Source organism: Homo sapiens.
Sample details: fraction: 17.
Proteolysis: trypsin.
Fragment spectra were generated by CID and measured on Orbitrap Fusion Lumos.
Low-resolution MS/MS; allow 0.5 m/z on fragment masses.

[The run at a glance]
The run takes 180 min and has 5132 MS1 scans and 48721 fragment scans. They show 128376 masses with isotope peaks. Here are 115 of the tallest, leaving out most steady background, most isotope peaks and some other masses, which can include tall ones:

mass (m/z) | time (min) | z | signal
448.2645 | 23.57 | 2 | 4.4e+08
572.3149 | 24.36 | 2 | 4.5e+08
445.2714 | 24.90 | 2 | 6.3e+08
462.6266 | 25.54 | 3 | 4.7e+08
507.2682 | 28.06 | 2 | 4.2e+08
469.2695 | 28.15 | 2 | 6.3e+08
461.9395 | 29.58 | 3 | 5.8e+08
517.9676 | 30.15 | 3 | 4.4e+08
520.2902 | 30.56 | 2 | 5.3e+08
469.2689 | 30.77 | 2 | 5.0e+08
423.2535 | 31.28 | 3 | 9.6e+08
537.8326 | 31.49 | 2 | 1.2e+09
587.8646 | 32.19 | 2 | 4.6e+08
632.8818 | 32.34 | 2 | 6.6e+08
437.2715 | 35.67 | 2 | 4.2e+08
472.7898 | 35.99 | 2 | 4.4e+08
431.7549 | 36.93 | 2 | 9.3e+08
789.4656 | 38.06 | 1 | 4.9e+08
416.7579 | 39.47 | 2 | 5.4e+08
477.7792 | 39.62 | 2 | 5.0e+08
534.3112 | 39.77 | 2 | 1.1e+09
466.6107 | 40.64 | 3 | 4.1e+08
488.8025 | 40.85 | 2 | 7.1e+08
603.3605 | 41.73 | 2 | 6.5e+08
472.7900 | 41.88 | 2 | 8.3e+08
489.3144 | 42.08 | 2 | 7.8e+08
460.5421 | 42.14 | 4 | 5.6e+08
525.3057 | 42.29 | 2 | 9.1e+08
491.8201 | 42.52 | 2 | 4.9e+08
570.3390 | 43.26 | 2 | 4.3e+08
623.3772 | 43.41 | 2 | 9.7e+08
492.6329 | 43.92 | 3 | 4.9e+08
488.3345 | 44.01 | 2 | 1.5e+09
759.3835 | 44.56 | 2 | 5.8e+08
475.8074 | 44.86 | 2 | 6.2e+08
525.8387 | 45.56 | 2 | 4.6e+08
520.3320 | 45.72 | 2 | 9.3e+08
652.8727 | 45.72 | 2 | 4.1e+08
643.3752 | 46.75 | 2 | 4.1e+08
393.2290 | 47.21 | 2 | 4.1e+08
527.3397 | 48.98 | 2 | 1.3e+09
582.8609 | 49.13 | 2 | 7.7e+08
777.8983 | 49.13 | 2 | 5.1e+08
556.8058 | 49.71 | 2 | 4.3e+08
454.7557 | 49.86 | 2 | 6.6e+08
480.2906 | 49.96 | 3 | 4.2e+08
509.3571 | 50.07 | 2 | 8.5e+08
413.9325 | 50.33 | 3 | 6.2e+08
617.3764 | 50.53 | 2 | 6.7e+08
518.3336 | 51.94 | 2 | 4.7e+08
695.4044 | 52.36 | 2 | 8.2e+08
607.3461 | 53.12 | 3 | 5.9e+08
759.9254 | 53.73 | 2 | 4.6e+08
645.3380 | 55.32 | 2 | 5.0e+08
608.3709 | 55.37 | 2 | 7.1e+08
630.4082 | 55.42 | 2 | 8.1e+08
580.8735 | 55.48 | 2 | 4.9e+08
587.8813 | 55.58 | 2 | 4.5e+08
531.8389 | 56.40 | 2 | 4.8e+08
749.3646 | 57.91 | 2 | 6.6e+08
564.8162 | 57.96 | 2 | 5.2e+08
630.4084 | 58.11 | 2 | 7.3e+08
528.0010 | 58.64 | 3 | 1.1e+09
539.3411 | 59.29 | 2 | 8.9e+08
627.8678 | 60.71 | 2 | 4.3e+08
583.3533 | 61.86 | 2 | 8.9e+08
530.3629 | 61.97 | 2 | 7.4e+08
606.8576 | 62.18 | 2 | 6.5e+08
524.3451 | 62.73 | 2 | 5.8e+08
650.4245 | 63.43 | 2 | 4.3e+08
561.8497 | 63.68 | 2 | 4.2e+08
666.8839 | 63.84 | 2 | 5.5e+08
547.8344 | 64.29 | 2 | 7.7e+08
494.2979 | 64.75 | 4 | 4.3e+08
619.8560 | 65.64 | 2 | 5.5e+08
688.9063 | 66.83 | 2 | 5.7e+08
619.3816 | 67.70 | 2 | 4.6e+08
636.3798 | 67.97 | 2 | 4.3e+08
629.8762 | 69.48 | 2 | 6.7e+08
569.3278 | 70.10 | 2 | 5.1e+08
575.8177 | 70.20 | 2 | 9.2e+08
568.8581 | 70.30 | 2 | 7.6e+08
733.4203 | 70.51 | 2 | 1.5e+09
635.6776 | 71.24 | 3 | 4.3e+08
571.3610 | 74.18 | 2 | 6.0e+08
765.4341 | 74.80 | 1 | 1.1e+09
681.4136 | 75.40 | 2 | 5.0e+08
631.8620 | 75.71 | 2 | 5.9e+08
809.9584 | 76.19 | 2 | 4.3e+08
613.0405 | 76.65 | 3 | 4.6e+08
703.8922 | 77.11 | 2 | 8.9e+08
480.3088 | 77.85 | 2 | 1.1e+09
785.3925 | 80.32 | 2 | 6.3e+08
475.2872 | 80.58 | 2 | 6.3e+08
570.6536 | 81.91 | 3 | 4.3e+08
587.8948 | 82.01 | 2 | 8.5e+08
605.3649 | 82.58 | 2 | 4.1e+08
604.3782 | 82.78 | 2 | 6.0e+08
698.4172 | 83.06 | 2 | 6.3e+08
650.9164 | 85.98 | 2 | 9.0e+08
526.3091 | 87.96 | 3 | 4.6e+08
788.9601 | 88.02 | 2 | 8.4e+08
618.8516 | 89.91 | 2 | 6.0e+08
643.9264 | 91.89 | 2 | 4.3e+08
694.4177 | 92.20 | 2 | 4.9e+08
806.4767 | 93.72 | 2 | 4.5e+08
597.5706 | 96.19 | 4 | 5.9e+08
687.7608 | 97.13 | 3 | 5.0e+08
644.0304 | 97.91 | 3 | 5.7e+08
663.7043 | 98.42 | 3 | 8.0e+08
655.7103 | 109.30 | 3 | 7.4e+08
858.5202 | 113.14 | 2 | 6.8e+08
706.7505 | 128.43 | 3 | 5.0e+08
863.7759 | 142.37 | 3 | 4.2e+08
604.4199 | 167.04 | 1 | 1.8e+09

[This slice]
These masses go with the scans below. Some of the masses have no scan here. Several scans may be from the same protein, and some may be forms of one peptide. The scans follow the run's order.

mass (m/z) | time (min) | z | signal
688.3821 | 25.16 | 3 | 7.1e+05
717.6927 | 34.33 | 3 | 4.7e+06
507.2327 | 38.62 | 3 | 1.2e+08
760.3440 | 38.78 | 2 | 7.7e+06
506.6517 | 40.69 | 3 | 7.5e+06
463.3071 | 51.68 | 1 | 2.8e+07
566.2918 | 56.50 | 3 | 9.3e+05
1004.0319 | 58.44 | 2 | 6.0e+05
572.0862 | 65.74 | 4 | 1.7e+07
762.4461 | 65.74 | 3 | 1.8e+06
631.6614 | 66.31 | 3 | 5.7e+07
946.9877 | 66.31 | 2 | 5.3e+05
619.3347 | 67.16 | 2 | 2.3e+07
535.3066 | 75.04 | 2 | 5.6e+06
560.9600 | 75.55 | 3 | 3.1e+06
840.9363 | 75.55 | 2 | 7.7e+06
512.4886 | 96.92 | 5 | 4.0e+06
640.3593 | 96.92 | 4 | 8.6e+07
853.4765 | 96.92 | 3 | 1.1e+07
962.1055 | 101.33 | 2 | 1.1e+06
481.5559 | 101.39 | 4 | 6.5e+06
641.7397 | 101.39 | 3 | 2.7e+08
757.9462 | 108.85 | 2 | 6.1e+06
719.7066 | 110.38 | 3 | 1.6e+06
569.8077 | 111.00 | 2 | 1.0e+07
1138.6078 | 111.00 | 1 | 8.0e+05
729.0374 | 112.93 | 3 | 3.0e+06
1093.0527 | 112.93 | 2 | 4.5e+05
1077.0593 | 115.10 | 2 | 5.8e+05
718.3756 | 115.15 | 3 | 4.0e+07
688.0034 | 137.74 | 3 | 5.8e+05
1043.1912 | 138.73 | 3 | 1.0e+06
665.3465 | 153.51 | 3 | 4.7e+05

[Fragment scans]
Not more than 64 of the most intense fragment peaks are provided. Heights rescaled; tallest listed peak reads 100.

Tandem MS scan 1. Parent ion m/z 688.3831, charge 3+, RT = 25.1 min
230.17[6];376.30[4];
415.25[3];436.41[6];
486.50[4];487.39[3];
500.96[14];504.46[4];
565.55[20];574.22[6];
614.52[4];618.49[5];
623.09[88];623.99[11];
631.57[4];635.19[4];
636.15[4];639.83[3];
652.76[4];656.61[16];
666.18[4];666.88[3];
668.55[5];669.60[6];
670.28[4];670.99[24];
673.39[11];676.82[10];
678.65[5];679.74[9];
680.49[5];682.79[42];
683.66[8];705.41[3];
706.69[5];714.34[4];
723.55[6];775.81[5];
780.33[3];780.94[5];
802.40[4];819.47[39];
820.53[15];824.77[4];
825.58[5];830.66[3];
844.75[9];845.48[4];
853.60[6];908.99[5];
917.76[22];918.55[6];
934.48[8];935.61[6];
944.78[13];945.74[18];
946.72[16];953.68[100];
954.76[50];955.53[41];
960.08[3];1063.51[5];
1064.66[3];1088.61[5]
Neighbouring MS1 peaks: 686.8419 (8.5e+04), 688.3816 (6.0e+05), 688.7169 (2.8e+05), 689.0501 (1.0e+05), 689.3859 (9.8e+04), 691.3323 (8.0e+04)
Annotation:
ion	m/z
y1 +K[TMT6plex]	376.30
y2 +Q	504.46
y3 +N	618.49
y4 +S	705.41
y5 +N	819.47
y6 +D	934.48
y7 +E	1063.51
b2 +[TMT6plex]-GQ	415.25
b5++ +VK[TMT6plex]E	500.96
b6++ +E	565.55
b7++ +D	623.09
b8++ +N	679.74
b9++ +S	723.55
b11++ +NQ	844.75
y5-NH3	802.40
b4-H2O	853.60
b8-H2O++	670.99
p-H2O+++	682.79
y5 13C	820.53
y7 13C	1064.66
Assignment: [TMT6plex]-GQVK[TMT6plex]EEDNSNQK[TMT6plex]
P(correct): 99%
Other possibilities: nothing close
Source protein: Glutamine and serine-rich protein 1 (QSER1, Q2KHR3)

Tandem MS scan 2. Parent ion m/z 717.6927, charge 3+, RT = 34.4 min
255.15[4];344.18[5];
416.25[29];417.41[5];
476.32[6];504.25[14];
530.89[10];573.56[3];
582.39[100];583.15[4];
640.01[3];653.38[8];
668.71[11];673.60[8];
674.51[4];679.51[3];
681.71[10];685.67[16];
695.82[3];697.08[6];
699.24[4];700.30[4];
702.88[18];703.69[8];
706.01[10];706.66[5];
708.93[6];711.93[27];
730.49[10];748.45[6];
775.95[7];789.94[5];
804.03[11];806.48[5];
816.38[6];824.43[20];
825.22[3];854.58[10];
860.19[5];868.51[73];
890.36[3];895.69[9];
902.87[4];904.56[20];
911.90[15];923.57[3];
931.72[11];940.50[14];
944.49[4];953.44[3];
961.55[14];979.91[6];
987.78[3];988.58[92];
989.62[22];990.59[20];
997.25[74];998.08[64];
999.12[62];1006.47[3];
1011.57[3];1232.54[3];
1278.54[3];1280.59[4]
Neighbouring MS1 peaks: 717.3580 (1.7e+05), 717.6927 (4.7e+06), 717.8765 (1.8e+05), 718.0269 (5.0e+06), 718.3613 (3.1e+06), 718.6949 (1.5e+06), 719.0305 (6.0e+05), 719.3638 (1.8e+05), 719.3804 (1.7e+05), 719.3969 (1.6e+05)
Annotation:
ion	m/z
y4	416.25
y7 +NFE	806.48
y8++ +K[TMT6plex]	582.39
y9 +D	1278.54
y9++	640.01
y10++ +G	668.71
y12++ +TN	775.95
y13++ +P	824.43
y14++ +C[Carbamidomethyl]	904.56
b1 +[TMT6plex]-N	344.18
b2 +C[Carbamidomethyl]	504.25
b5 +PTN	816.38
b7 +GD	988.58
b8++ +K[TMT6plex]	673.60
b9++ +N	730.49
b10++ +F	804.03
b11++ +E	868.51
b12++ +S	911.90
b13++ +G	940.50
y2-NH3	255.15
y14-H2O++	895.69
b13-H2O++	931.72
a2	476.32
p-H2O+++	711.93
y4 13C	417.41
b7 13C	989.62
Assignment: [TMT6plex]-NC[Carbamidomethyl]PTNGDK[TMT6plex]NFESGPR
P(correct): 99%
Other possibilities: nothing close
Source protein: E3 ubiquitin-protein ligase RBBP6 (RBBP6, Q7Z6E9)

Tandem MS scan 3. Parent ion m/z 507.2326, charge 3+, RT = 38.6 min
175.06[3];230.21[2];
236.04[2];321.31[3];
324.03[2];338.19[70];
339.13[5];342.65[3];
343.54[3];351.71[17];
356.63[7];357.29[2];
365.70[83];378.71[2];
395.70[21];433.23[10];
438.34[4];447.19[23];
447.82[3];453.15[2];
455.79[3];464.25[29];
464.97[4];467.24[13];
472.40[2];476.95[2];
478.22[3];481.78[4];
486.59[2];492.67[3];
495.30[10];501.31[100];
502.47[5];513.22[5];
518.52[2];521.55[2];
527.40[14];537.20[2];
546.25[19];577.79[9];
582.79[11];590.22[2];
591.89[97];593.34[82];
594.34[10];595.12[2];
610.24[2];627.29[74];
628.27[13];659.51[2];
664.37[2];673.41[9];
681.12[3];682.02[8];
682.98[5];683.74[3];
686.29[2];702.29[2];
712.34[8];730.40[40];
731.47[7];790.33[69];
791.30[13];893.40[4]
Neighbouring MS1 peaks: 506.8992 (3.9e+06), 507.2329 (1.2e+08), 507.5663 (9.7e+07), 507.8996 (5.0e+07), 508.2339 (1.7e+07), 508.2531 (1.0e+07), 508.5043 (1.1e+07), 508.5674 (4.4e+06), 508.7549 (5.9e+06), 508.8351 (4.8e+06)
Annotation:
ion	m/z
y1 +R	175.06
y2 +Y	338.19
y3 +E	467.24
y4 +C[Carbamidomethyl]	627.29
y5 +Y	790.33
y5++	395.70
y6++ +H	464.25
b2 +[TMT6plex]-TF	478.22
b3 +D	593.34
b4 +H	730.40
b4++	365.70
b5 +Y	893.40
b5++	447.19
b6++ +C[Carbamidomethyl]	527.40
b7++ +E	591.89
b8++ +Y	673.41
y4-NH3	610.24
b4-H2O	712.34
b7-H2O++	582.79
p-H2O+++	501.31
b3 13C	594.34
y4 13C	628.27
b4 13C	731.47
y5 13C	791.30
Assignment: [TMT6plex]-TFDHYC[Carbamidomethyl]EYR
P(correct): 99%
Other possibilities: nothing close
Source protein: Cytoplasmic dynein 1 heavy chain 1 (DYNC1H1, Q14204)

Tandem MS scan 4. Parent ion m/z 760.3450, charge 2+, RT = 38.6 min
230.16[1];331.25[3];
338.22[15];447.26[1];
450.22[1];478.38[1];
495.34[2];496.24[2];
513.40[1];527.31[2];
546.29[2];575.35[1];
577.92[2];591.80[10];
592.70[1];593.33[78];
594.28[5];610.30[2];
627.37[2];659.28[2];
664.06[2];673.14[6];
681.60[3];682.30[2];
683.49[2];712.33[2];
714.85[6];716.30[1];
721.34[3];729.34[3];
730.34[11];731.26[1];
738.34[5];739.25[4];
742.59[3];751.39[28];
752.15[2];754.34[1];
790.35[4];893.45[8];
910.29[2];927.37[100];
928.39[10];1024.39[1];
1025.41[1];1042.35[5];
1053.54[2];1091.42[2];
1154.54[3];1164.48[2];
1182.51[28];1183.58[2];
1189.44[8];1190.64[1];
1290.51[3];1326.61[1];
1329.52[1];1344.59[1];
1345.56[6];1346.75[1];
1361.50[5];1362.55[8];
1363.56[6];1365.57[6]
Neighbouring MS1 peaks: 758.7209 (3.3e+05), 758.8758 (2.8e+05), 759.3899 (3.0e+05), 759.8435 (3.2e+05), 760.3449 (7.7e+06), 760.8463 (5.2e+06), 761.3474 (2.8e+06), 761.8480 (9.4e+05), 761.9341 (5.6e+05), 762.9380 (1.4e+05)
The same neutral mass as scan 3, in a different charge state and at about the same time. Recurring here: scan 3's b3, b4, b5, b6++, b7++, y2 and y5.
Annotation:
ion	m/z
y2 +YR	338.22
y5 +YC[Carbamidomethyl]E	790.35
y6 +H	927.37
y7 +D	1042.35
y8 +F	1189.44
b1 +[TMT6plex]-T	331.25
b3 +FD	593.33
b4 +H	730.34
b5 +Y	893.45
b6 +C[Carbamidomethyl]	1053.54
b6++	527.31
b7 +E	1182.51
b7++	591.80
b8 +Y	1345.56
a7	1154.54
p-H2O++	751.39
b3 13C	594.28
b4 13C	731.26
y6 13C	928.39
b7 13C	1183.58
y8 13C	1190.64
b8 13C	1346.75
Assignment: [TMT6plex]-TFDHYC[Carbamidomethyl]EYR
P(correct): 99%
Other possibilities: nothing close
Source protein: Cytoplasmic dynein 1 heavy chain 1 (DYNC1H1, Q14204)

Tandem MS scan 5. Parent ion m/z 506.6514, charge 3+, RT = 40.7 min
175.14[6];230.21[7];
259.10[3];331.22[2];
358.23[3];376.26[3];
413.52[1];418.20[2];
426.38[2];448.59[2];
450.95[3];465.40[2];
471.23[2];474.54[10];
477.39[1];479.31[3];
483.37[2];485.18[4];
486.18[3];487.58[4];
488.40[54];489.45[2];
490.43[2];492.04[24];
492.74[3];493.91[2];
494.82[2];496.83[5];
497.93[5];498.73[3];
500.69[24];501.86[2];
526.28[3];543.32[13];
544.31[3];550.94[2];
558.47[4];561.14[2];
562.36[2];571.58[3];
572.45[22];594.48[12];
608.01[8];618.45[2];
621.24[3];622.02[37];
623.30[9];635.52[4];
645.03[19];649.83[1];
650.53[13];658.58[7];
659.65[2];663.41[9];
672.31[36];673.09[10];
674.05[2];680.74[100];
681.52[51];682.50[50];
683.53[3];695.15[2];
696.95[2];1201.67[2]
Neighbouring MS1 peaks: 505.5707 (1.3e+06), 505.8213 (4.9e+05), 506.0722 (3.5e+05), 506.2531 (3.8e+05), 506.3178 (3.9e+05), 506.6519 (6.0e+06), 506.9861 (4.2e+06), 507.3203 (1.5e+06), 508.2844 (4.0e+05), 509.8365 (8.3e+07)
Annotation:
ion	m/z
y1 +R	175.14
y5	543.32
y6++ +K[TMT6plex]	450.95
y8++ +SL	550.94
y9++ +S	594.48
b4	618.45
b5++ +K[TMT6plex]	488.40
b7++ +PA	572.45
b8++ +V	622.02
b9++ +T	672.31
y2-NH3	259.10
y3-NH3	358.23
y5-NH3	526.28
b5-H2O++	479.31
b9-H2O++	663.41
p-H2O+++	500.69
y5 13C	544.31
Assignment: [TMT6plex]-TSSLK[TMT6plex]PAVTR
P(correct): 99%
Other possibilities: nothing close
Source protein: Cotranscriptional regulator ARB2A (ARB2A, Q8WUF8)

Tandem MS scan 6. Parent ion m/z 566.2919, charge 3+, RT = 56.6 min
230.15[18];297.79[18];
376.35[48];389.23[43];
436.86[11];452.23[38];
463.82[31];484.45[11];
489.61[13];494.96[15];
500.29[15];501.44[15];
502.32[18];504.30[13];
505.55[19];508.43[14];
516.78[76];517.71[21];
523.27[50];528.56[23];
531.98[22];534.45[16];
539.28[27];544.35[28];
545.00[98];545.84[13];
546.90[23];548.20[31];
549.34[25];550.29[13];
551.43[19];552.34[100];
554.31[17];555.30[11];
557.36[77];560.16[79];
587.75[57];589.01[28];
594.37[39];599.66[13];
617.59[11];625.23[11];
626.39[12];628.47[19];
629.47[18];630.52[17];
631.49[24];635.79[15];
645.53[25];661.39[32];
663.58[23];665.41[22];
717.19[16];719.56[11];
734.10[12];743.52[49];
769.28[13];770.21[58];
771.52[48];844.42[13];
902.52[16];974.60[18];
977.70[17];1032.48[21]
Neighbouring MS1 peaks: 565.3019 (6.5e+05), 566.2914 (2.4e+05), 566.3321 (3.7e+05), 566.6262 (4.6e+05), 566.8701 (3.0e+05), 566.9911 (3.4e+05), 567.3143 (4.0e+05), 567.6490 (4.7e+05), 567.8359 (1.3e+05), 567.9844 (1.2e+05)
Annotation:
ion	m/z
y1 +K[TMT6plex]	376.35
y2 +M[Oxidation]	523.27
y3 +A	594.37
y3++	297.79
y4 +A	665.41
b5	717.19
b6++ +W	452.23
b7 +E	1032.48
b7++	516.78
b8++ +A	552.34
b9++ +A	587.75
b10++ +M[Oxidation]	661.39
Assignment: [TMT6plex]-EGTEAWEAAM[Oxidation]K[TMT6plex]
P(correct): 99%
Other possibilities: nothing close
Source protein: Cytoplasmic dynein 1 heavy chain 1 (DYNC1H1, Q14204)

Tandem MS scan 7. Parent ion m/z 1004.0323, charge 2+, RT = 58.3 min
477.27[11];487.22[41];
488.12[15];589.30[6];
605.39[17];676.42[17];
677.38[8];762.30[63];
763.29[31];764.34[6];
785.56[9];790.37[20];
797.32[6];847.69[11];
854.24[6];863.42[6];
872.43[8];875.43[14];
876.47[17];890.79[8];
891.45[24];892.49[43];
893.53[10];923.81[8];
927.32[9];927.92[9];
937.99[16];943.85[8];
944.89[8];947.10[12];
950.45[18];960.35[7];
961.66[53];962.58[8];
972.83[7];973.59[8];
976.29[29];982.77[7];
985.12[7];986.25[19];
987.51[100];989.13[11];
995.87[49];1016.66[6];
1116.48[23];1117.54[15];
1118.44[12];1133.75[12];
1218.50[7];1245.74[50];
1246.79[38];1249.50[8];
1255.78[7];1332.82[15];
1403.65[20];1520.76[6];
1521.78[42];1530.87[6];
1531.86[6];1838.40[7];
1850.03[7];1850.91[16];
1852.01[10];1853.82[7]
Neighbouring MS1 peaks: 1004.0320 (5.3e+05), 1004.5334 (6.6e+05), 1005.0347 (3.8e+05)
Annotation:
ion	m/z
y2 +TK[TMT6plex]	477.27
y3 +Q	605.39
y4 +A	676.42
y5 +N	790.37
y6 +T	891.45
y9 +LQI	1245.74
y11 +C[Carbamidomethyl]D	1520.76
b3 +[TMT6plex]-AAD	487.22
b5 +C[Carbamidomethyl]D	762.30
b6 +L	875.43
b8 +QI	1116.48
b12	1530.87
y7-NH3	987.51
p-NH3++	995.87
b3 13C	488.12
y4 13C	677.38
b5 13C	763.29
b8 13C	1117.54
y9 13C	1246.79
b12 13C	1531.86
Assignment: [TMT6plex]-AADC[Carbamidomethyl]DLQITNAQTK[TMT6plex]
P(correct): 99%
Other possibilities: nothing close
Source protein: E3 ubiquitin-protein ligase RBBP6 (RBBP6, Q7Z6E9)

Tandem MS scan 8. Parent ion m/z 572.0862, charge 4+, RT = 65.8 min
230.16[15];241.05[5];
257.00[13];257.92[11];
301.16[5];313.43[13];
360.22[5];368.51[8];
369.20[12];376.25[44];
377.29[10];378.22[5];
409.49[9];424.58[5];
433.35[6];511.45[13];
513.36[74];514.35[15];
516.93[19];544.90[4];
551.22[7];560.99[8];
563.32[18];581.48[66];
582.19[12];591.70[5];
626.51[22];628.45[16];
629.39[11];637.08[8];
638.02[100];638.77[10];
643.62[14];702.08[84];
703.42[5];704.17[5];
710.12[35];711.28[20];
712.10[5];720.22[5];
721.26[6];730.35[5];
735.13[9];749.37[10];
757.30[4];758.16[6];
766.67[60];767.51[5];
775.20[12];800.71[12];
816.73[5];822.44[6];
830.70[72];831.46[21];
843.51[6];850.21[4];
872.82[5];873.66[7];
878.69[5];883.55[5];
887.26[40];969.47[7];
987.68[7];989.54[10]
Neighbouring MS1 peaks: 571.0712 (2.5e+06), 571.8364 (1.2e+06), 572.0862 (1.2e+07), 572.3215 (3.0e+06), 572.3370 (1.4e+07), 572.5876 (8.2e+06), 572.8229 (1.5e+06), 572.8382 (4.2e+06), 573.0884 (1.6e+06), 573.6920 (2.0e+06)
Annotation:
ion	m/z
y1 +K[TMT6plex]	376.25
y2 +H	513.36
y3 +L	626.51
y5 +EQ	883.55
y7++ +IQ	563.32
y10++ +SQE	735.13
y11++ +M	800.71
y12++ +V	850.21
b3++ +[TMT6plex]-K[TMT6plex]VM	409.49
b5++ +SQ	516.93
b6++ +E	581.48
b7++ +I	638.02
b8++ +Q	702.08
b9++ +E	766.67
b10++ +Q	830.70
b11++ +L	887.26
y1 13C	377.29
y2 13C	514.35
Assignment: [TMT6plex]-K[TMT6plex]VMSQEIQEQLHK[TMT6plex]
P(correct): 99%
Other possibilities: nothing close
Source protein: Cytoplasmic dynein 1 heavy chain 1 (DYNC1H1, Q14204)

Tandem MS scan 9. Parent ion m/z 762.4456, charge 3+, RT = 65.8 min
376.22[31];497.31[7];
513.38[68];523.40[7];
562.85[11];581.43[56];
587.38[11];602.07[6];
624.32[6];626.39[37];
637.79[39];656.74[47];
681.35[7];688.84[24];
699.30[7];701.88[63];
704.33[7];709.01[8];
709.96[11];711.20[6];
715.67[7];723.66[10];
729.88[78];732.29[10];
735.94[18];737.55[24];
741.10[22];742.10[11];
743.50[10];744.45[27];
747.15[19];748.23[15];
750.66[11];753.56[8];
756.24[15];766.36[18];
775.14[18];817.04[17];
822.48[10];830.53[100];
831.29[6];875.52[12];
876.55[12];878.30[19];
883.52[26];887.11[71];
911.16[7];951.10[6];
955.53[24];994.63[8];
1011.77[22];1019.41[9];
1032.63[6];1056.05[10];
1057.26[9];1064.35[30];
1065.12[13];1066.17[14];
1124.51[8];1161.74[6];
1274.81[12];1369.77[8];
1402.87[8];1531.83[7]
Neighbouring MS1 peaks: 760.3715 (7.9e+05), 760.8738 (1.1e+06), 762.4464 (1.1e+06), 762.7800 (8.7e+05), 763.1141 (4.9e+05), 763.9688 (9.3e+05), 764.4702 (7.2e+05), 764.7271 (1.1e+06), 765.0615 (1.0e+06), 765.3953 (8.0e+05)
The same neutral mass as scan 8, in a different charge state and at about the same time. Recurring here: scan 8's b9++, b10++, b11++, y1, y2, y3, y5 and y7++.
Annotation:
ion	m/z
y1 +K[TMT6plex]	376.22
y2 +H	513.38
y3 +L	626.39
y5 +EQ	883.52
y6 +Q	1011.77
y7 +I	1124.51
y7++	562.85
b1 +[TMT6plex]-K[TMT6plex]	587.38
b5	1032.63
b6 +E	1161.74
b6++	581.43
b7 +I	1274.81
b7++	637.79
b8 +Q	1402.87
b8++	701.88
b9 +E	1531.83
b9++	766.36
b10++ +Q	830.53
b11++ +L	887.11
b12++ +H	955.53
y6-NH3	994.63
y6-H2O++	497.31
a4	876.55
Assignment: [TMT6plex]-K[TMT6plex]VMSQEIQEQLHK[TMT6plex]
P(correct): 99%
Other possibilities: nothing close
Source protein: Cytoplasmic dynein 1 heavy chain 1 (DYNC1H1, Q14204)

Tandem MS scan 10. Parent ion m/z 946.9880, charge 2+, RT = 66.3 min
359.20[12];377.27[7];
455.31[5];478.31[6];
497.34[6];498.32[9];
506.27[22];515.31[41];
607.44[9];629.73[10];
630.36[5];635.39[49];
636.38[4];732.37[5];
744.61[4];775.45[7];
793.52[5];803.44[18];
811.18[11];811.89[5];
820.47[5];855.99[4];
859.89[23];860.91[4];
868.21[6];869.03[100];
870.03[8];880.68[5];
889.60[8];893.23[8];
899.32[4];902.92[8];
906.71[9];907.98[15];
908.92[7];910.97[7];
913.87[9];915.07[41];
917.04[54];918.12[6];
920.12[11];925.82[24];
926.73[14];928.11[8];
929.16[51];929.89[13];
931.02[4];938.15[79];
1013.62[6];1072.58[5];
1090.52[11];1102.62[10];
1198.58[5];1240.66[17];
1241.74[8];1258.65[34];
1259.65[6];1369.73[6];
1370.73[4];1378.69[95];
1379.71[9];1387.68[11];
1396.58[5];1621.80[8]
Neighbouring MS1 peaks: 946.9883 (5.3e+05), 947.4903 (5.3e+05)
Annotation:
ion	m/z
y4	515.31
y5 +D	630.36
y6 +Y	793.52
y9 +PLS	1090.52
y11 +PA	1258.65
y11++	629.73
y12 +E	1387.68
b1 +[TMT6plex]-F	377.27
b2 +E	506.27
b3 +E	635.39
b4 +P	732.37
b5 +A	803.44
b7 +PL	1013.62
b10 +SYD	1378.69
b12 +SR	1621.80
b13++ +P	859.89
y4-NH3	498.32
y11-H2O	1240.66
y12-H2O	1369.73
a2	478.31
a3	607.44
p-H2O++	938.15
b3 13C	636.38
y11-H2O 13C	1241.74
y11 13C	1259.65
b10 13C	1379.71
Assignment: [TMT6plex]-FEEPAPLSYDSRPR
P(correct): 99%
Other possibilities: nothing close
Source protein: Tight junction protein 1 (TJP1, Q07157)

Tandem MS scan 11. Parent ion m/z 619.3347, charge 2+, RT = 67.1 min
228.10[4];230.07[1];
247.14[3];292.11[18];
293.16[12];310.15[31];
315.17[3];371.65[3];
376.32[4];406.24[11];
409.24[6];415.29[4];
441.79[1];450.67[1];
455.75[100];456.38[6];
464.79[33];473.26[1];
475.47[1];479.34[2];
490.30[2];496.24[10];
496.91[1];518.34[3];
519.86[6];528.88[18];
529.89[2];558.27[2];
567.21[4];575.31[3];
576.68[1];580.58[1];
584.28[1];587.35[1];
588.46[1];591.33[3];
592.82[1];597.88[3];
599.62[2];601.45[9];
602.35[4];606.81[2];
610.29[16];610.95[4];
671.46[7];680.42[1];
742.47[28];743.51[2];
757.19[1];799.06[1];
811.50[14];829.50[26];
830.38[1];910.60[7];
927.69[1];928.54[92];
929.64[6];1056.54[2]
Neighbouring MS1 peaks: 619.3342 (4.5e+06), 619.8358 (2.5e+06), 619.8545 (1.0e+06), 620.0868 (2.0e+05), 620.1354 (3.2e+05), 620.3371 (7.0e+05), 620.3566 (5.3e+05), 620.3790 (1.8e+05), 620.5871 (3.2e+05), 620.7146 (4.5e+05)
Annotation:
ion	m/z
y2 +QY	310.15
y3 +V	409.24
y4 +S	496.24
y5 +A	567.21
b4	671.46
b5 +A	742.47
b6 +S	829.50
b7 +V	928.54
b8 +Q	1056.54
y2-H2O	292.11
b6-H2O	811.50
b7-H2O	910.60
p-H2O++	610.29
b5 13C	743.51
b6 13C	830.38
b7 13C	929.64
Assignment: [TMT6plex]-AEQLASVQY
P(correct): 99%
Other possibilities: nothing close
Source protein: Tight junction protein 1 (TJP1, Q07157)

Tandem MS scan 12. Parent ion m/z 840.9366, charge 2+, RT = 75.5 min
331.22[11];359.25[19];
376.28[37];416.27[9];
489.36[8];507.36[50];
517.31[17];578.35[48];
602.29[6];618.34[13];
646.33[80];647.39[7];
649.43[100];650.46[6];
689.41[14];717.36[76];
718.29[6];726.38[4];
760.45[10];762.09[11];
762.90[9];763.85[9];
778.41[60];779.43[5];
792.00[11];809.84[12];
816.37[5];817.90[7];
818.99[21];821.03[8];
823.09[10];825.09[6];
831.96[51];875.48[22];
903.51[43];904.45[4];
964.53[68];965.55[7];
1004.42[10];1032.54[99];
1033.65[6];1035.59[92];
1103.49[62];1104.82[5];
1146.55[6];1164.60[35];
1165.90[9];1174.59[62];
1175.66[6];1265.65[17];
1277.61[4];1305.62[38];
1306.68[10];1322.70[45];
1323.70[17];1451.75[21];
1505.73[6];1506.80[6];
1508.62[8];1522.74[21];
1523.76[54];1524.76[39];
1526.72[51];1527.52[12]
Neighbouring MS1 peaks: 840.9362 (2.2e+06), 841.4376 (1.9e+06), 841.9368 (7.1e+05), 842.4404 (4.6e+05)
Against scan 6, this peptide measures about 16.00 Da lighter. Recurring here: scan 6's b5, b7 and y1. Shifted by that mass: scan 6's y2 to 507.36, y3 to 578.35, y4 to 649.43.
Annotation:
ion	m/z
y1 +K[TMT6plex]	376.28
y2 +M	507.36
y3 +A	578.35
y4 +A	649.43
y5 +E	778.41
y6 +W	964.53
y7 +A	1035.59
y8 +E	1164.60
y9 +T	1265.65
y10 +G	1322.70
b1 +[TMT6plex]-E	359.25
b2 +G	416.27
b3 +T	517.31
b4 +E	646.33
b5 +A	717.36
b6 +W	903.51
b7 +E	1032.54
b8 +A	1103.49
b9 +A	1174.59
b10 +M	1305.62
y5-H2O	760.45
a1	331.22
a4	618.34
a5	689.41
a6	875.48
a10	1277.61
p-H2O++	831.96
b4 13C	647.39
y4 13C	650.46
b5 13C	718.29
y5 13C	779.43
b6 13C	904.45
y6 13C	965.55
b7 13C	1033.65
b9 13C	1175.66
b10 13C	1306.68
y10 13C	1323.70
Assignment: [TMT6plex]-EGTEAWEAAMK[TMT6plex]
P(correct): 99%
Other possibilities: nothing close
Source protein: Cytoplasmic dynein 1 heavy chain 1 (DYNC1H1, Q14204)

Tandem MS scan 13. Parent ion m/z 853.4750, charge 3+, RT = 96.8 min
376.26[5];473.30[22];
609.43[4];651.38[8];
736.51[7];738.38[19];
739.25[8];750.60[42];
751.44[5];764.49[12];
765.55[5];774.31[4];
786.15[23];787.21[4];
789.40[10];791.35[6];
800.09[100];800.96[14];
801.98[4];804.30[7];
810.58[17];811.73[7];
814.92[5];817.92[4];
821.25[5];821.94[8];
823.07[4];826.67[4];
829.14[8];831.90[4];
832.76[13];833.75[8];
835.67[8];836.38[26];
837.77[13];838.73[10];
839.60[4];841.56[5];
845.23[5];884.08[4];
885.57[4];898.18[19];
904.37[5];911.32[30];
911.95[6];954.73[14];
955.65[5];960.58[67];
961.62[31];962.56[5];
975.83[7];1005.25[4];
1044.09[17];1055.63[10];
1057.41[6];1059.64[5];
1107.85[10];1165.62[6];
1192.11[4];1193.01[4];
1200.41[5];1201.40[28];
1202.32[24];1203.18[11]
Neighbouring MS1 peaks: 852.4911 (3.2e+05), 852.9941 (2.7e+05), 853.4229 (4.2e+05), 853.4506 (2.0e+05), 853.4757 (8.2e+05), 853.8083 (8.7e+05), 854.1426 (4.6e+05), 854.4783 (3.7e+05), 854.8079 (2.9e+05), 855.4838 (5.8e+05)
Annotation:
ion	m/z
y1 +K[TMT6plex]	376.26
y4 +TSS	651.38
y5 +I	764.49
y7 +PV	960.58
y8 +V	1059.64
y9+++ +K[TMT6plex]	473.30
y10++ +C[Carbamidomethyl]	789.40
y12++ +PF	911.32
y13++ +E	975.83
y15++ +TY	1107.85
b3 +[TMT6plex]-DTY	609.43
b4 +E	738.38
b8++	750.60
b9++ +V	800.09
b11++ +PV	898.18
b12++ +I	954.73
b13++ +T	1005.25
b4 13C	739.25
y5 13C	765.55
y7 13C	961.62
Assignment: [TMT6plex]-DTYEPFC[Carbamidomethyl]K[TMT6plex]VPVITSSK[TMT6plex]
P(correct): 99%
Other possibilities: nothing close
Source protein: BTB/POZ domain-containing adapter for CUL3-mediated RhoA degradation protein 3 (KCTD10, Q9H3F6)

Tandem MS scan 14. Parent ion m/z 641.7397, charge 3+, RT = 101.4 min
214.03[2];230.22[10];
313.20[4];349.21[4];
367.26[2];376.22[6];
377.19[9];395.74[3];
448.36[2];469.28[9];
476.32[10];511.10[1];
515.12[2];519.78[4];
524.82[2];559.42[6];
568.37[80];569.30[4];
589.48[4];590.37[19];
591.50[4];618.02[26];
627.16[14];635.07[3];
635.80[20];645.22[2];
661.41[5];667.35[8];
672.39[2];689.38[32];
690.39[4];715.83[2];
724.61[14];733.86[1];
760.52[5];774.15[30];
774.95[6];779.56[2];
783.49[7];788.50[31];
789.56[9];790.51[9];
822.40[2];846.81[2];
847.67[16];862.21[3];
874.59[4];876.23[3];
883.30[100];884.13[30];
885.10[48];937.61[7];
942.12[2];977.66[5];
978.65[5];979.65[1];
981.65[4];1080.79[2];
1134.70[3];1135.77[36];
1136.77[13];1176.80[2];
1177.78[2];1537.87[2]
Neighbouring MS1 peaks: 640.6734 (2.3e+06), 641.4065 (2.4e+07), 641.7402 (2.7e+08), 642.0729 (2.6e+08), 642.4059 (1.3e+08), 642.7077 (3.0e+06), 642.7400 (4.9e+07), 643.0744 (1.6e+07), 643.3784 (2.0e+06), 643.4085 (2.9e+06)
Annotation:
ion	m/z
y1 +K[TMT6plex]	376.22
y3 +GK[TMT6plex]	790.51
y3++	395.74
y4 +F	937.61
y4++	469.28
y5++ +T	519.78
y6 +P	1135.77
y6++	568.37
y7++ +V	618.02
y8++ +V	667.35
y9++ +N	724.61
y10++ +V	774.15
b1 +[TMT6plex]-F	377.19
b2 +V	476.32
b3 +N	590.37
b4 +V	689.38
b5 +V	788.50
y6-H2O++	559.42
a1	349.21
a4	661.41
p-H2O+++	635.80
b3 13C	591.50
b4 13C	690.39
b5 13C	789.56
y6 13C	1136.77
Assignment: [TMT6plex]-FVNVVPTFGK[TMT6plex]K[TMT6plex]
P(correct): 99%
Other possibilities: nothing close
Source protein: Ubiquitin-like FUBI-ribosomal protein eS30 fusion protein (FAU, P62861)

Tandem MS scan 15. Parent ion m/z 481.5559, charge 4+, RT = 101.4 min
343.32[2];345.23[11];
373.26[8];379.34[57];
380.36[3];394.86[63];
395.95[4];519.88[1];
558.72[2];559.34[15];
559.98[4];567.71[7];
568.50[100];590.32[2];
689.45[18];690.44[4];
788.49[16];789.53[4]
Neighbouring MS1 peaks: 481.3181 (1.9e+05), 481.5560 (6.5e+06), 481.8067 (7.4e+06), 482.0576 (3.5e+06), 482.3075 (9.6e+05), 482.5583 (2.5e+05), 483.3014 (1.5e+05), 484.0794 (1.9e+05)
The same neutral mass as scan 14, at another charge and at about the same time. Shared peaks include that scan's b3, b4, b5 and y6++.
Annotation:
ion	m/z
y6++	568.50
y6+++	379.34
b3 +[TMT6plex]-FVN	590.32
b4 +V	689.45
b4++	345.23
b5 +V	788.49
b5++	394.86
y6-H2O++	559.34
b4 13C	690.44
b5 13C	789.53
Assignment: [TMT6plex]-FVNVVPTFGK[TMT6plex]K[TMT6plex]
P(correct): 99%
Other possibilities: nothing close
Source protein: Ubiquitin-like FUBI-ribosomal protein eS30 fusion protein (FAU, P62861)

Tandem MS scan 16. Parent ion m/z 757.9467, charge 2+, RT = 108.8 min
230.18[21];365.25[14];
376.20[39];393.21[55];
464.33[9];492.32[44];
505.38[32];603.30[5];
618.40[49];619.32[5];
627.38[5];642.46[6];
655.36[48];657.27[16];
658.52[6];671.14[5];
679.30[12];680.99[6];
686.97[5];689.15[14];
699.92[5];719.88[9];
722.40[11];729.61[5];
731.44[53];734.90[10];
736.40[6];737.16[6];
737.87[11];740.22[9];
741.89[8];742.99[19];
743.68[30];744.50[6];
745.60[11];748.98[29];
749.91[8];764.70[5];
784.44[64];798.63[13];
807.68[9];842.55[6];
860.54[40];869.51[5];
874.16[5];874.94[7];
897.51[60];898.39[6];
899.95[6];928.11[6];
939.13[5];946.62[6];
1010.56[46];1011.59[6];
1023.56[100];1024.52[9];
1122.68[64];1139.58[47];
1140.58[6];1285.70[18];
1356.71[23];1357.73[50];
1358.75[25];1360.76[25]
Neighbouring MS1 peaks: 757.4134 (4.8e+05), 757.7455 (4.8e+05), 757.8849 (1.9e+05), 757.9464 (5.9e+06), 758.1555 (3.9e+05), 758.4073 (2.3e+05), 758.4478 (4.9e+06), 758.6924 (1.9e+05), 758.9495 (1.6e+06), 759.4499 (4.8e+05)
Annotation:
ion	m/z
y1 +K[TMT6plex]	376.20
y2 +E	505.38
y3 +L	618.40
y4 +L	731.44
y5 +E	860.54
y6 +Y	1023.56
y7 +V	1122.68
b1 +[TMT6plex]-Y	393.21
b2 +V	492.32
b3 +Y	655.36
b4 +E	784.44
b5 +L	897.51
b6 +L	1010.56
b7 +E	1139.58
y5-H2O	842.55
a1	365.25
a2	464.33
a3	627.38
a5	869.51
p-H2O++	748.98
y3 13C	619.32
b5 13C	898.39
b6 13C	1011.59
y6 13C	1024.52
b7 13C	1140.58
Assignment: [TMT6plex]-YVYELLEK[TMT6plex]
P(correct): 99%
Other possibilities: nothing close
Source protein: Cotranscriptional regulator ARB2A (ARB2A, Q8WUF8)

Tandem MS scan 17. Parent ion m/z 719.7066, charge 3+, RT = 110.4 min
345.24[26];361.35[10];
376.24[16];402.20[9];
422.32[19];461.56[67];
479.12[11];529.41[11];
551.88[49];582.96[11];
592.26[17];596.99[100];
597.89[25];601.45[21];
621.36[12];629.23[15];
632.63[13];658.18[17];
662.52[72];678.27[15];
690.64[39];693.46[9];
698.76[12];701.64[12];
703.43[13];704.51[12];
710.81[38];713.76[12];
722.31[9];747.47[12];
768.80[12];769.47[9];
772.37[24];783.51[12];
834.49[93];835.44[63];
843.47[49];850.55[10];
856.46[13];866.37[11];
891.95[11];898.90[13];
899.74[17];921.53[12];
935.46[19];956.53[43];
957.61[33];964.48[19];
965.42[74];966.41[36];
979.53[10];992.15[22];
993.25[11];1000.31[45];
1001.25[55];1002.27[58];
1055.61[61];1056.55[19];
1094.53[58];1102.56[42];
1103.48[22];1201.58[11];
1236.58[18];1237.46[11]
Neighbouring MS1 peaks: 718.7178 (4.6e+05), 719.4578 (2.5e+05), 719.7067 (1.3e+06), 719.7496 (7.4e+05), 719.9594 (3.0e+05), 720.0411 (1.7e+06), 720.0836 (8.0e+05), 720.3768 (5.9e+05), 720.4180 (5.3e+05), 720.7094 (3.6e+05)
Annotation:
ion	m/z
y4	402.20
y5 +W[Trp->Kynurenin]	592.26
y8 +GGQ	834.49
y9 +M	965.42
y10 +H	1102.56
y10++	551.88
y11 +V	1201.58
y11++	601.45
y13++ +AI	693.46
y16++ +AEN	850.55
b3 +[TMT6plex]-LDA	529.41
b5 +EN	772.37
b6 +A	843.47
b7 +I	956.53
b8 +V	1055.61
b9++ +H	596.99
b10++ +M	662.52
b11++ +G	690.64
b13++ +GQ	783.51
b15++ +W[Trp->Kynurenin]L	935.46
b17++ +GG	992.15
p-H2O+++	713.76
y8 13C	835.44
b7 13C	957.61
y9 13C	966.41
b8 13C	1056.55
y10 13C	1103.48
Assignment: [TMT6plex]-LDAENAIVHMGGQW[Trp->Kynurenin]LGGR
P(correct): 90%
Other possibilities: nothing close
Source protein: Nucleolysin TIAR (TIAL1, Q01085)

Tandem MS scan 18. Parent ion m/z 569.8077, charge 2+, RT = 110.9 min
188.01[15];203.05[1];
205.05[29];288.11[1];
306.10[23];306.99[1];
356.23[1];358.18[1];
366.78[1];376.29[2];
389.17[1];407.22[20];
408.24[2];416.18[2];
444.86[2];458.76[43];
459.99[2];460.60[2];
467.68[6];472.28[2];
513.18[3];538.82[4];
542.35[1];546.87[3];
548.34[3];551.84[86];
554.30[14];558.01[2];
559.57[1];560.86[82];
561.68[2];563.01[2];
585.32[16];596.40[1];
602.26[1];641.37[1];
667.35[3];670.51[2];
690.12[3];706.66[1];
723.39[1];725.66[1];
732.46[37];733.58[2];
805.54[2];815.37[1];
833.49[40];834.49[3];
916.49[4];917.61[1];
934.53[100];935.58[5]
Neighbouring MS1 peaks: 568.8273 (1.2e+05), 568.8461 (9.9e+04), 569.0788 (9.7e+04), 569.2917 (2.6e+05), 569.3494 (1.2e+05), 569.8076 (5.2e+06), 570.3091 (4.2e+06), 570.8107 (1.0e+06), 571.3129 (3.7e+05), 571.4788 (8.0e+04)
Annotation:
ion	m/z
y1 +W	205.05
y2 +T	306.10
y3 +T	407.22
y4 +F	554.30
y5 +L	667.35
b3 +[TMT6plex]-QNL	585.32
b4 +F	732.46
b5 +T	833.49
b6 +T	934.53
y1-NH3	188.01
b6-H2O	916.49
p-H2O++	560.86
y3 13C	408.24
b4 13C	733.58
b5 13C	834.49
b6-H2O 13C	917.61
b6 13C	935.58
Assignment: [TMT6plex]-QNLFTTW
P(correct): 99%
Other possibilities: nothing close
Source protein: Cytoplasmic dynein 1 heavy chain 1 (DYNC1H1, Q14204)

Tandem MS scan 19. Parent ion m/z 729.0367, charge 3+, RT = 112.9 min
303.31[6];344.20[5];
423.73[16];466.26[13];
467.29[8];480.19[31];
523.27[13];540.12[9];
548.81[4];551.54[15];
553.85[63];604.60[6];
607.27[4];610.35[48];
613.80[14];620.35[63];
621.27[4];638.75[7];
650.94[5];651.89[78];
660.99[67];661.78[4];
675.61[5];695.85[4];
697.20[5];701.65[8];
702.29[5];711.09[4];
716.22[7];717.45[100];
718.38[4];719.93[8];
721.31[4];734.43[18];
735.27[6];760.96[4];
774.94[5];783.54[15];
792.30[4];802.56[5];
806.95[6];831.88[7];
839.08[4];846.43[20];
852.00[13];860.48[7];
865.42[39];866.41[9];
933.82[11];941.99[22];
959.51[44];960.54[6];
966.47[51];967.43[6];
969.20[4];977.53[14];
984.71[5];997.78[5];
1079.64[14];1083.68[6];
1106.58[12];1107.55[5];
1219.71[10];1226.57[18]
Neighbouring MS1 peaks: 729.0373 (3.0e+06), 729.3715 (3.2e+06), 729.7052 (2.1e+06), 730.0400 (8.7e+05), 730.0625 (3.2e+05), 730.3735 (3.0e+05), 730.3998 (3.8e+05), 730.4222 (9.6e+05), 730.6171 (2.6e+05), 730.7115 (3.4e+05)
Annotation:
ion	m/z
y3 +AGR	303.31
y4 +Y	466.26
y5 +G	523.27
y6 +P	620.35
y7 +N	734.43
y8 +M	865.42
y9 +T	966.47
y10 +I	1079.64
y10++	540.12
y11 +F	1226.57
y11++	613.80
b6	846.43
b6++	423.73
b7 +I	959.51
b8 +F	1106.58
b8++	553.85
b9 +I	1219.71
b10++ +T	660.99
b12++ +MN	783.54
b13++ +P	831.88
b14++ +G	860.48
b15++ +Y	941.99
b16++ +A	977.53
b10-H2O++	651.89
b11-H2O++	717.45
b9++ or b4-H2O	610.35
y6 13C	621.27
y7 13C	735.27
y8 13C	866.41
b7 13C	960.54
y9 13C	967.43
b8 13C	1107.55
Assignment: [TMT6plex]-VSPDM[Oxidation]AIFITMNPGYAGR
P(correct): 99%
Other possibilities: nothing close
Source protein: Cytoplasmic dynein 1 heavy chain 1 (DYNC1H1, Q14204)

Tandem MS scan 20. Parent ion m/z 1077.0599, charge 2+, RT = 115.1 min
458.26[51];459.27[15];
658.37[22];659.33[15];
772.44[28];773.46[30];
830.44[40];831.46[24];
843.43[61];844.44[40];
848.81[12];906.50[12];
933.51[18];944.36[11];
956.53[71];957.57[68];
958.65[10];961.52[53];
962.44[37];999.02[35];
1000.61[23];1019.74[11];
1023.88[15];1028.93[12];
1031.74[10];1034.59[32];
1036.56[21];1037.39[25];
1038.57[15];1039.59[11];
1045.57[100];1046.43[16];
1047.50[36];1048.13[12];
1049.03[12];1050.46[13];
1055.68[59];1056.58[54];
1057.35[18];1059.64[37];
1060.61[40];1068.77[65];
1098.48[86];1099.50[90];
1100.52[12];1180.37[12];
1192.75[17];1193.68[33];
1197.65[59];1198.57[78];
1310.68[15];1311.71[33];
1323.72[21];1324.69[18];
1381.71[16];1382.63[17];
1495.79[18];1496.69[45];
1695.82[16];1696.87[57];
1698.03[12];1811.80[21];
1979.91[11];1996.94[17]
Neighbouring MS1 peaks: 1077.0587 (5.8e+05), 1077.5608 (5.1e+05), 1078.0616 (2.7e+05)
Against scan 17, the neutral mass is about 3.99 Da lighter. The peaks in common include scan 17's b5, b6, b7 and b8. Shifted by that mass: that scan's y8 to 830.44, y9 to 961.52, y10 to 1098.48, y11 to 1197.65.
Annotation:
ion	m/z
y7	773.46
y8 +G	830.44
y9 +M	961.52
y10 +H	1098.48
y11 +V	1197.65
y12 +I	1310.68
y13 +A	1381.71
y14 +N	1495.79
y16 +AE	1695.82
b2 +[TMT6plex]-LD	458.26
b4 +AE	658.37
b5 +N	772.44
b6 +A	843.43
b7 +I	956.53
b8 +V	1055.68
b9 +H	1192.75
b10 +M	1323.72
y9-NH3	944.36
b2 13C	459.27
y8 13C	831.46
b6 13C	844.44
y9 13C	962.44
b10 13C	1324.69
y13 13C	1382.63
Assignment: [TMT6plex]-LDAENAIVHMGGQWLGGR
P(correct): 99%
Other possibilities: nothing close
Source protein: Nucleolysin TIAR (TIAL1, Q01085)

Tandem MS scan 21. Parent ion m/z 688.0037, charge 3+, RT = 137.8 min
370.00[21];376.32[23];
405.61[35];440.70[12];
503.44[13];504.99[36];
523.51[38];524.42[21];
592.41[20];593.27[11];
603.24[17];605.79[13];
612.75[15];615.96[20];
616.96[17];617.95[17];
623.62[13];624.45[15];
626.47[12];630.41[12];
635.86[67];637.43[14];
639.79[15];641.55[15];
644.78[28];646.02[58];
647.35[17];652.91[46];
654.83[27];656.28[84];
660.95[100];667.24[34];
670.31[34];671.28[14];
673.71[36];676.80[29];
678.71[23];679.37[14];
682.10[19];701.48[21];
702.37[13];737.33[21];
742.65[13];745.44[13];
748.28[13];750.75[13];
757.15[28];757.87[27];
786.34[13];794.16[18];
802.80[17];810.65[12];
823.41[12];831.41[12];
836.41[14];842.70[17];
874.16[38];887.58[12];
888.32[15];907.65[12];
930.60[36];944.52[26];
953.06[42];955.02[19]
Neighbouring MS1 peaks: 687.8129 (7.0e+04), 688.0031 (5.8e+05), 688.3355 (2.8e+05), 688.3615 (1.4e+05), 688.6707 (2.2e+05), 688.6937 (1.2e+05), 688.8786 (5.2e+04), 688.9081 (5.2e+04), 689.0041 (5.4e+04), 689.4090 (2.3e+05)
Annotation: no ion series assigned
Assignment: unassigned

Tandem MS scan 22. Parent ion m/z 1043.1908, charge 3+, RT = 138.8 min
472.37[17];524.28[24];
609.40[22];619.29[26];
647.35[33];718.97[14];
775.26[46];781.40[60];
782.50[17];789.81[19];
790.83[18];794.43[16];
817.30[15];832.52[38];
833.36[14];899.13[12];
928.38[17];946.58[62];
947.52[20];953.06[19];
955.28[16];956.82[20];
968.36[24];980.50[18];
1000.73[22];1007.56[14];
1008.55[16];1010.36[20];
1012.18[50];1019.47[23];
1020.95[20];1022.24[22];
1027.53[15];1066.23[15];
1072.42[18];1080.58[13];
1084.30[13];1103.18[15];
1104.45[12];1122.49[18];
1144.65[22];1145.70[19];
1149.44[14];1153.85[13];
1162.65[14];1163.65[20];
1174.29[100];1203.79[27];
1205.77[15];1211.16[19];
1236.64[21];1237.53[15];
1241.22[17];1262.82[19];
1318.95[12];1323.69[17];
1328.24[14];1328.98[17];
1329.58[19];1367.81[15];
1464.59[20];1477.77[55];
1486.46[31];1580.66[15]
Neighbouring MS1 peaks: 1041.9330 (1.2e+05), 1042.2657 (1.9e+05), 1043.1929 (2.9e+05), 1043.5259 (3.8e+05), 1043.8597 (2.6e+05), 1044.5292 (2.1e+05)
Annotation:
ion	m/z
y3 +K[TMT6plex]DR	647.35
y7++	524.28
y8 +D	1162.65
y11++ +ILC[Carbamidomethyl]	775.26
y12++ +D	832.52
y14++ +LD	946.58
y19++	1174.29
y22++ +HGD	1328.98
b2 +[TMT6plex]-LE	472.37
b3 +H	609.40
b5 +GD	781.40
b8 +GGI	1008.55
b10 +LD	1236.64
b21++	1241.22
a8	980.50
b5 13C	782.50
b10 13C	1237.53
Assignment: [TMT6plex]-LEHGDGGILDLDDILC[Carbamidomethyl]DVADDK[TMT6plex]DR
P(correct): 90%
Other possibilities: nothing close
Source protein: Partitioning defective 3 homolog (PARD3, Q8TEW0)

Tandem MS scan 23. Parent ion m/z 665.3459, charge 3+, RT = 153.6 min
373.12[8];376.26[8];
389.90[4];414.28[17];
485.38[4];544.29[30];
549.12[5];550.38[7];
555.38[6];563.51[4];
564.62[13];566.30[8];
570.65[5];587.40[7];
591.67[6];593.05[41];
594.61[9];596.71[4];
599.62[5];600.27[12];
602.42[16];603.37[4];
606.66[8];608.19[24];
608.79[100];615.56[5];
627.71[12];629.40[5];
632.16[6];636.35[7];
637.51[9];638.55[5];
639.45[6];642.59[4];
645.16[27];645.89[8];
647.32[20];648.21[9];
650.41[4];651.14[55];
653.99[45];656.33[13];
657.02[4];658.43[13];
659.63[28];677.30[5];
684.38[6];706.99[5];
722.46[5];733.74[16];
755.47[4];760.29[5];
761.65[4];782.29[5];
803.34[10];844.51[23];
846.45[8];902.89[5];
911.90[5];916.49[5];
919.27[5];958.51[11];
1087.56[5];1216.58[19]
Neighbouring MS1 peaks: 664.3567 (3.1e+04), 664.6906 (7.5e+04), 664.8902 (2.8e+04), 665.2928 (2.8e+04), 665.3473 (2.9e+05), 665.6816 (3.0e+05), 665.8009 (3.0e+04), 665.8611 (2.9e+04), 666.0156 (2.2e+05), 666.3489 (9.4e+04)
Annotation:
ion	m/z
y1 +K[TMT6plex]	376.26
y3 +SS	550.38
y4 +P	647.32
y10++	608.79
y15+++	602.42
b5	677.30
y4-H2O	629.40
y10 or b11-H2O	1216.58
y4 13C	648.21
Assignment: [Acetyl]-M[Oxidation]M[Oxidation]PSRTNLATGIPSSK[TMT6plex]
P(correct): 90%
Other possibilities: nothing close
Source protein: Transmembrane protein 230 (TMEM230, Q96A57)

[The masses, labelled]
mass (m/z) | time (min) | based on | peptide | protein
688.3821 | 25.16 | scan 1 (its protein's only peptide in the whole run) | [TMT6plex]-GQVK[TMT6plex]EEDNSNQK[TMT6plex] | QSER1 (rests on one peptide)
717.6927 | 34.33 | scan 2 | [TMT6plex]-NC[Carbamidomethyl]PTNGDK[TMT6plex]NFESGPR | RBBP6
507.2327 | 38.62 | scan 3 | [TMT6plex]-TFDHYC[Carbamidomethyl]EYR | DYNC1H1
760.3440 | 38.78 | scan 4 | [TMT6plex]-TFDHYC[Carbamidomethyl]EYR | DYNC1H1
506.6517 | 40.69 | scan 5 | [TMT6plex]-TSSLK[TMT6plex]PAVTR | ARB2A
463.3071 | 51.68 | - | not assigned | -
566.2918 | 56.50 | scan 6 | [TMT6plex]-EGTEAWEAAM[Oxidation]K[TMT6plex] | DYNC1H1
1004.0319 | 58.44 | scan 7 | [TMT6plex]-AADC[Carbamidomethyl]DLQITNAQTK[TMT6plex] | RBBP6
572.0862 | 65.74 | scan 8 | [TMT6plex]-K[TMT6plex]VMSQEIQEQLHK[TMT6plex] | DYNC1H1
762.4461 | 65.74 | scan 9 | [TMT6plex]-K[TMT6plex]VMSQEIQEQLHK[TMT6plex] | DYNC1H1
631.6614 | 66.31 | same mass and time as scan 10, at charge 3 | [TMT6plex]-FEEPAPLSYDSRPR | TJP1
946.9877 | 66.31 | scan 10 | [TMT6plex]-FEEPAPLSYDSRPR | TJP1
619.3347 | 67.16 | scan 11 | [TMT6plex]-AEQLASVQY | TJP1
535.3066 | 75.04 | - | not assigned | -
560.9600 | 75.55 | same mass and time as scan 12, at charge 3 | [TMT6plex]-EGTEAWEAAMK[TMT6plex] | DYNC1H1
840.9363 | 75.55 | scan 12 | [TMT6plex]-EGTEAWEAAMK[TMT6plex] | DYNC1H1
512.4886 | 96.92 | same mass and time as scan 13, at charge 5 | [TMT6plex]-DTYEPFC[Carbamidomethyl]K[TMT6plex]VPVITSSK[TMT6plex] | KCTD10
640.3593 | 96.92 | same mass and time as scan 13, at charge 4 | [TMT6plex]-DTYEPFC[Carbamidomethyl]K[TMT6plex]VPVITSSK[TMT6plex] | KCTD10
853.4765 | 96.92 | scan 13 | [TMT6plex]-DTYEPFC[Carbamidomethyl]K[TMT6plex]VPVITSSK[TMT6plex] | KCTD10
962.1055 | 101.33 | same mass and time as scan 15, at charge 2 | [TMT6plex]-FVNVVPTFGK[TMT6plex]K[TMT6plex] | FAU
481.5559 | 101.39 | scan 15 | [TMT6plex]-FVNVVPTFGK[TMT6plex]K[TMT6plex] | FAU
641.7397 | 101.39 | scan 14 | [TMT6plex]-FVNVVPTFGK[TMT6plex]K[TMT6plex] | FAU
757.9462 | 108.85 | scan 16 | [TMT6plex]-YVYELLEK[TMT6plex] | ARB2A
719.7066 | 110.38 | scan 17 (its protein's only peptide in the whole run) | [TMT6plex]-LDAENAIVHMGGQW[Trp->Kynurenin]LGGR | TIAL1 (rests on one peptide)
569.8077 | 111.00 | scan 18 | [TMT6plex]-QNLFTTW | DYNC1H1
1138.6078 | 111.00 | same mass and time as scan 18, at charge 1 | [TMT6plex]-QNLFTTW | DYNC1H1
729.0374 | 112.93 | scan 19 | [TMT6plex]-VSPDM[Oxidation]AIFITMNPGYAGR | DYNC1H1
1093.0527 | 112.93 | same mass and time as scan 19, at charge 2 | [TMT6plex]-VSPDM[Oxidation]AIFITMNPGYAGR | DYNC1H1
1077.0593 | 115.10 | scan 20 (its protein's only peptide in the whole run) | [TMT6plex]-LDAENAIVHMGGQWLGGR | TIAL1 (rests on one peptide)
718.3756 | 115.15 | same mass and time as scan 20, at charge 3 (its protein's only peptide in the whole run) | [TMT6plex]-LDAENAIVHMGGQWLGGR | TIAL1 (rests on one peptide)
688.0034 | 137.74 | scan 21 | not assigned | -
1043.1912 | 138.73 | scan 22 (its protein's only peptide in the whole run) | [TMT6plex]-LEHGDGGILDLDDILC[Carbamidomethyl]DVADDK[TMT6plex]DR | PARD3 (rests on one peptide)
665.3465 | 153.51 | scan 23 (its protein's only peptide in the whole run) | [Acetyl]-M[Oxidation]M[Oxidation]PSRTNLATGIPSSK[TMT6plex] | TMEM230 (rests on one peptide)

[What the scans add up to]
- Scans 2 and 7: 2 peptides of E3 ubiquitin-protein ligase RBBP6 (RBBP6, Q7Z6E9). These scans cover residues 41-54 and 173-187 of its 1792 residues.
- Scans 3, 4, 6, 8, 9, 12, 18 and 19: 5 peptides of Cytoplasmic dynein 1 heavy chain 1 (DYNC1H1, Q14204). These scans cover residues 541-551, 2008-2025, 2634-2642, 3254-3266 and 3526-3532 of its 4646 residues.
- Scans 5 and 16: 2 peptides of Cotranscriptional regulator ARB2A (ARB2A, Q8WUF8). These scans cover residues 108-115 and 397-406 of its 416 residues.
- Scans 10 and 11: 2 peptides of Tight junction protein 1 (TJP1, Q07157). These scans cover residues 580-588 and 1132-1145 of its 1748 residues.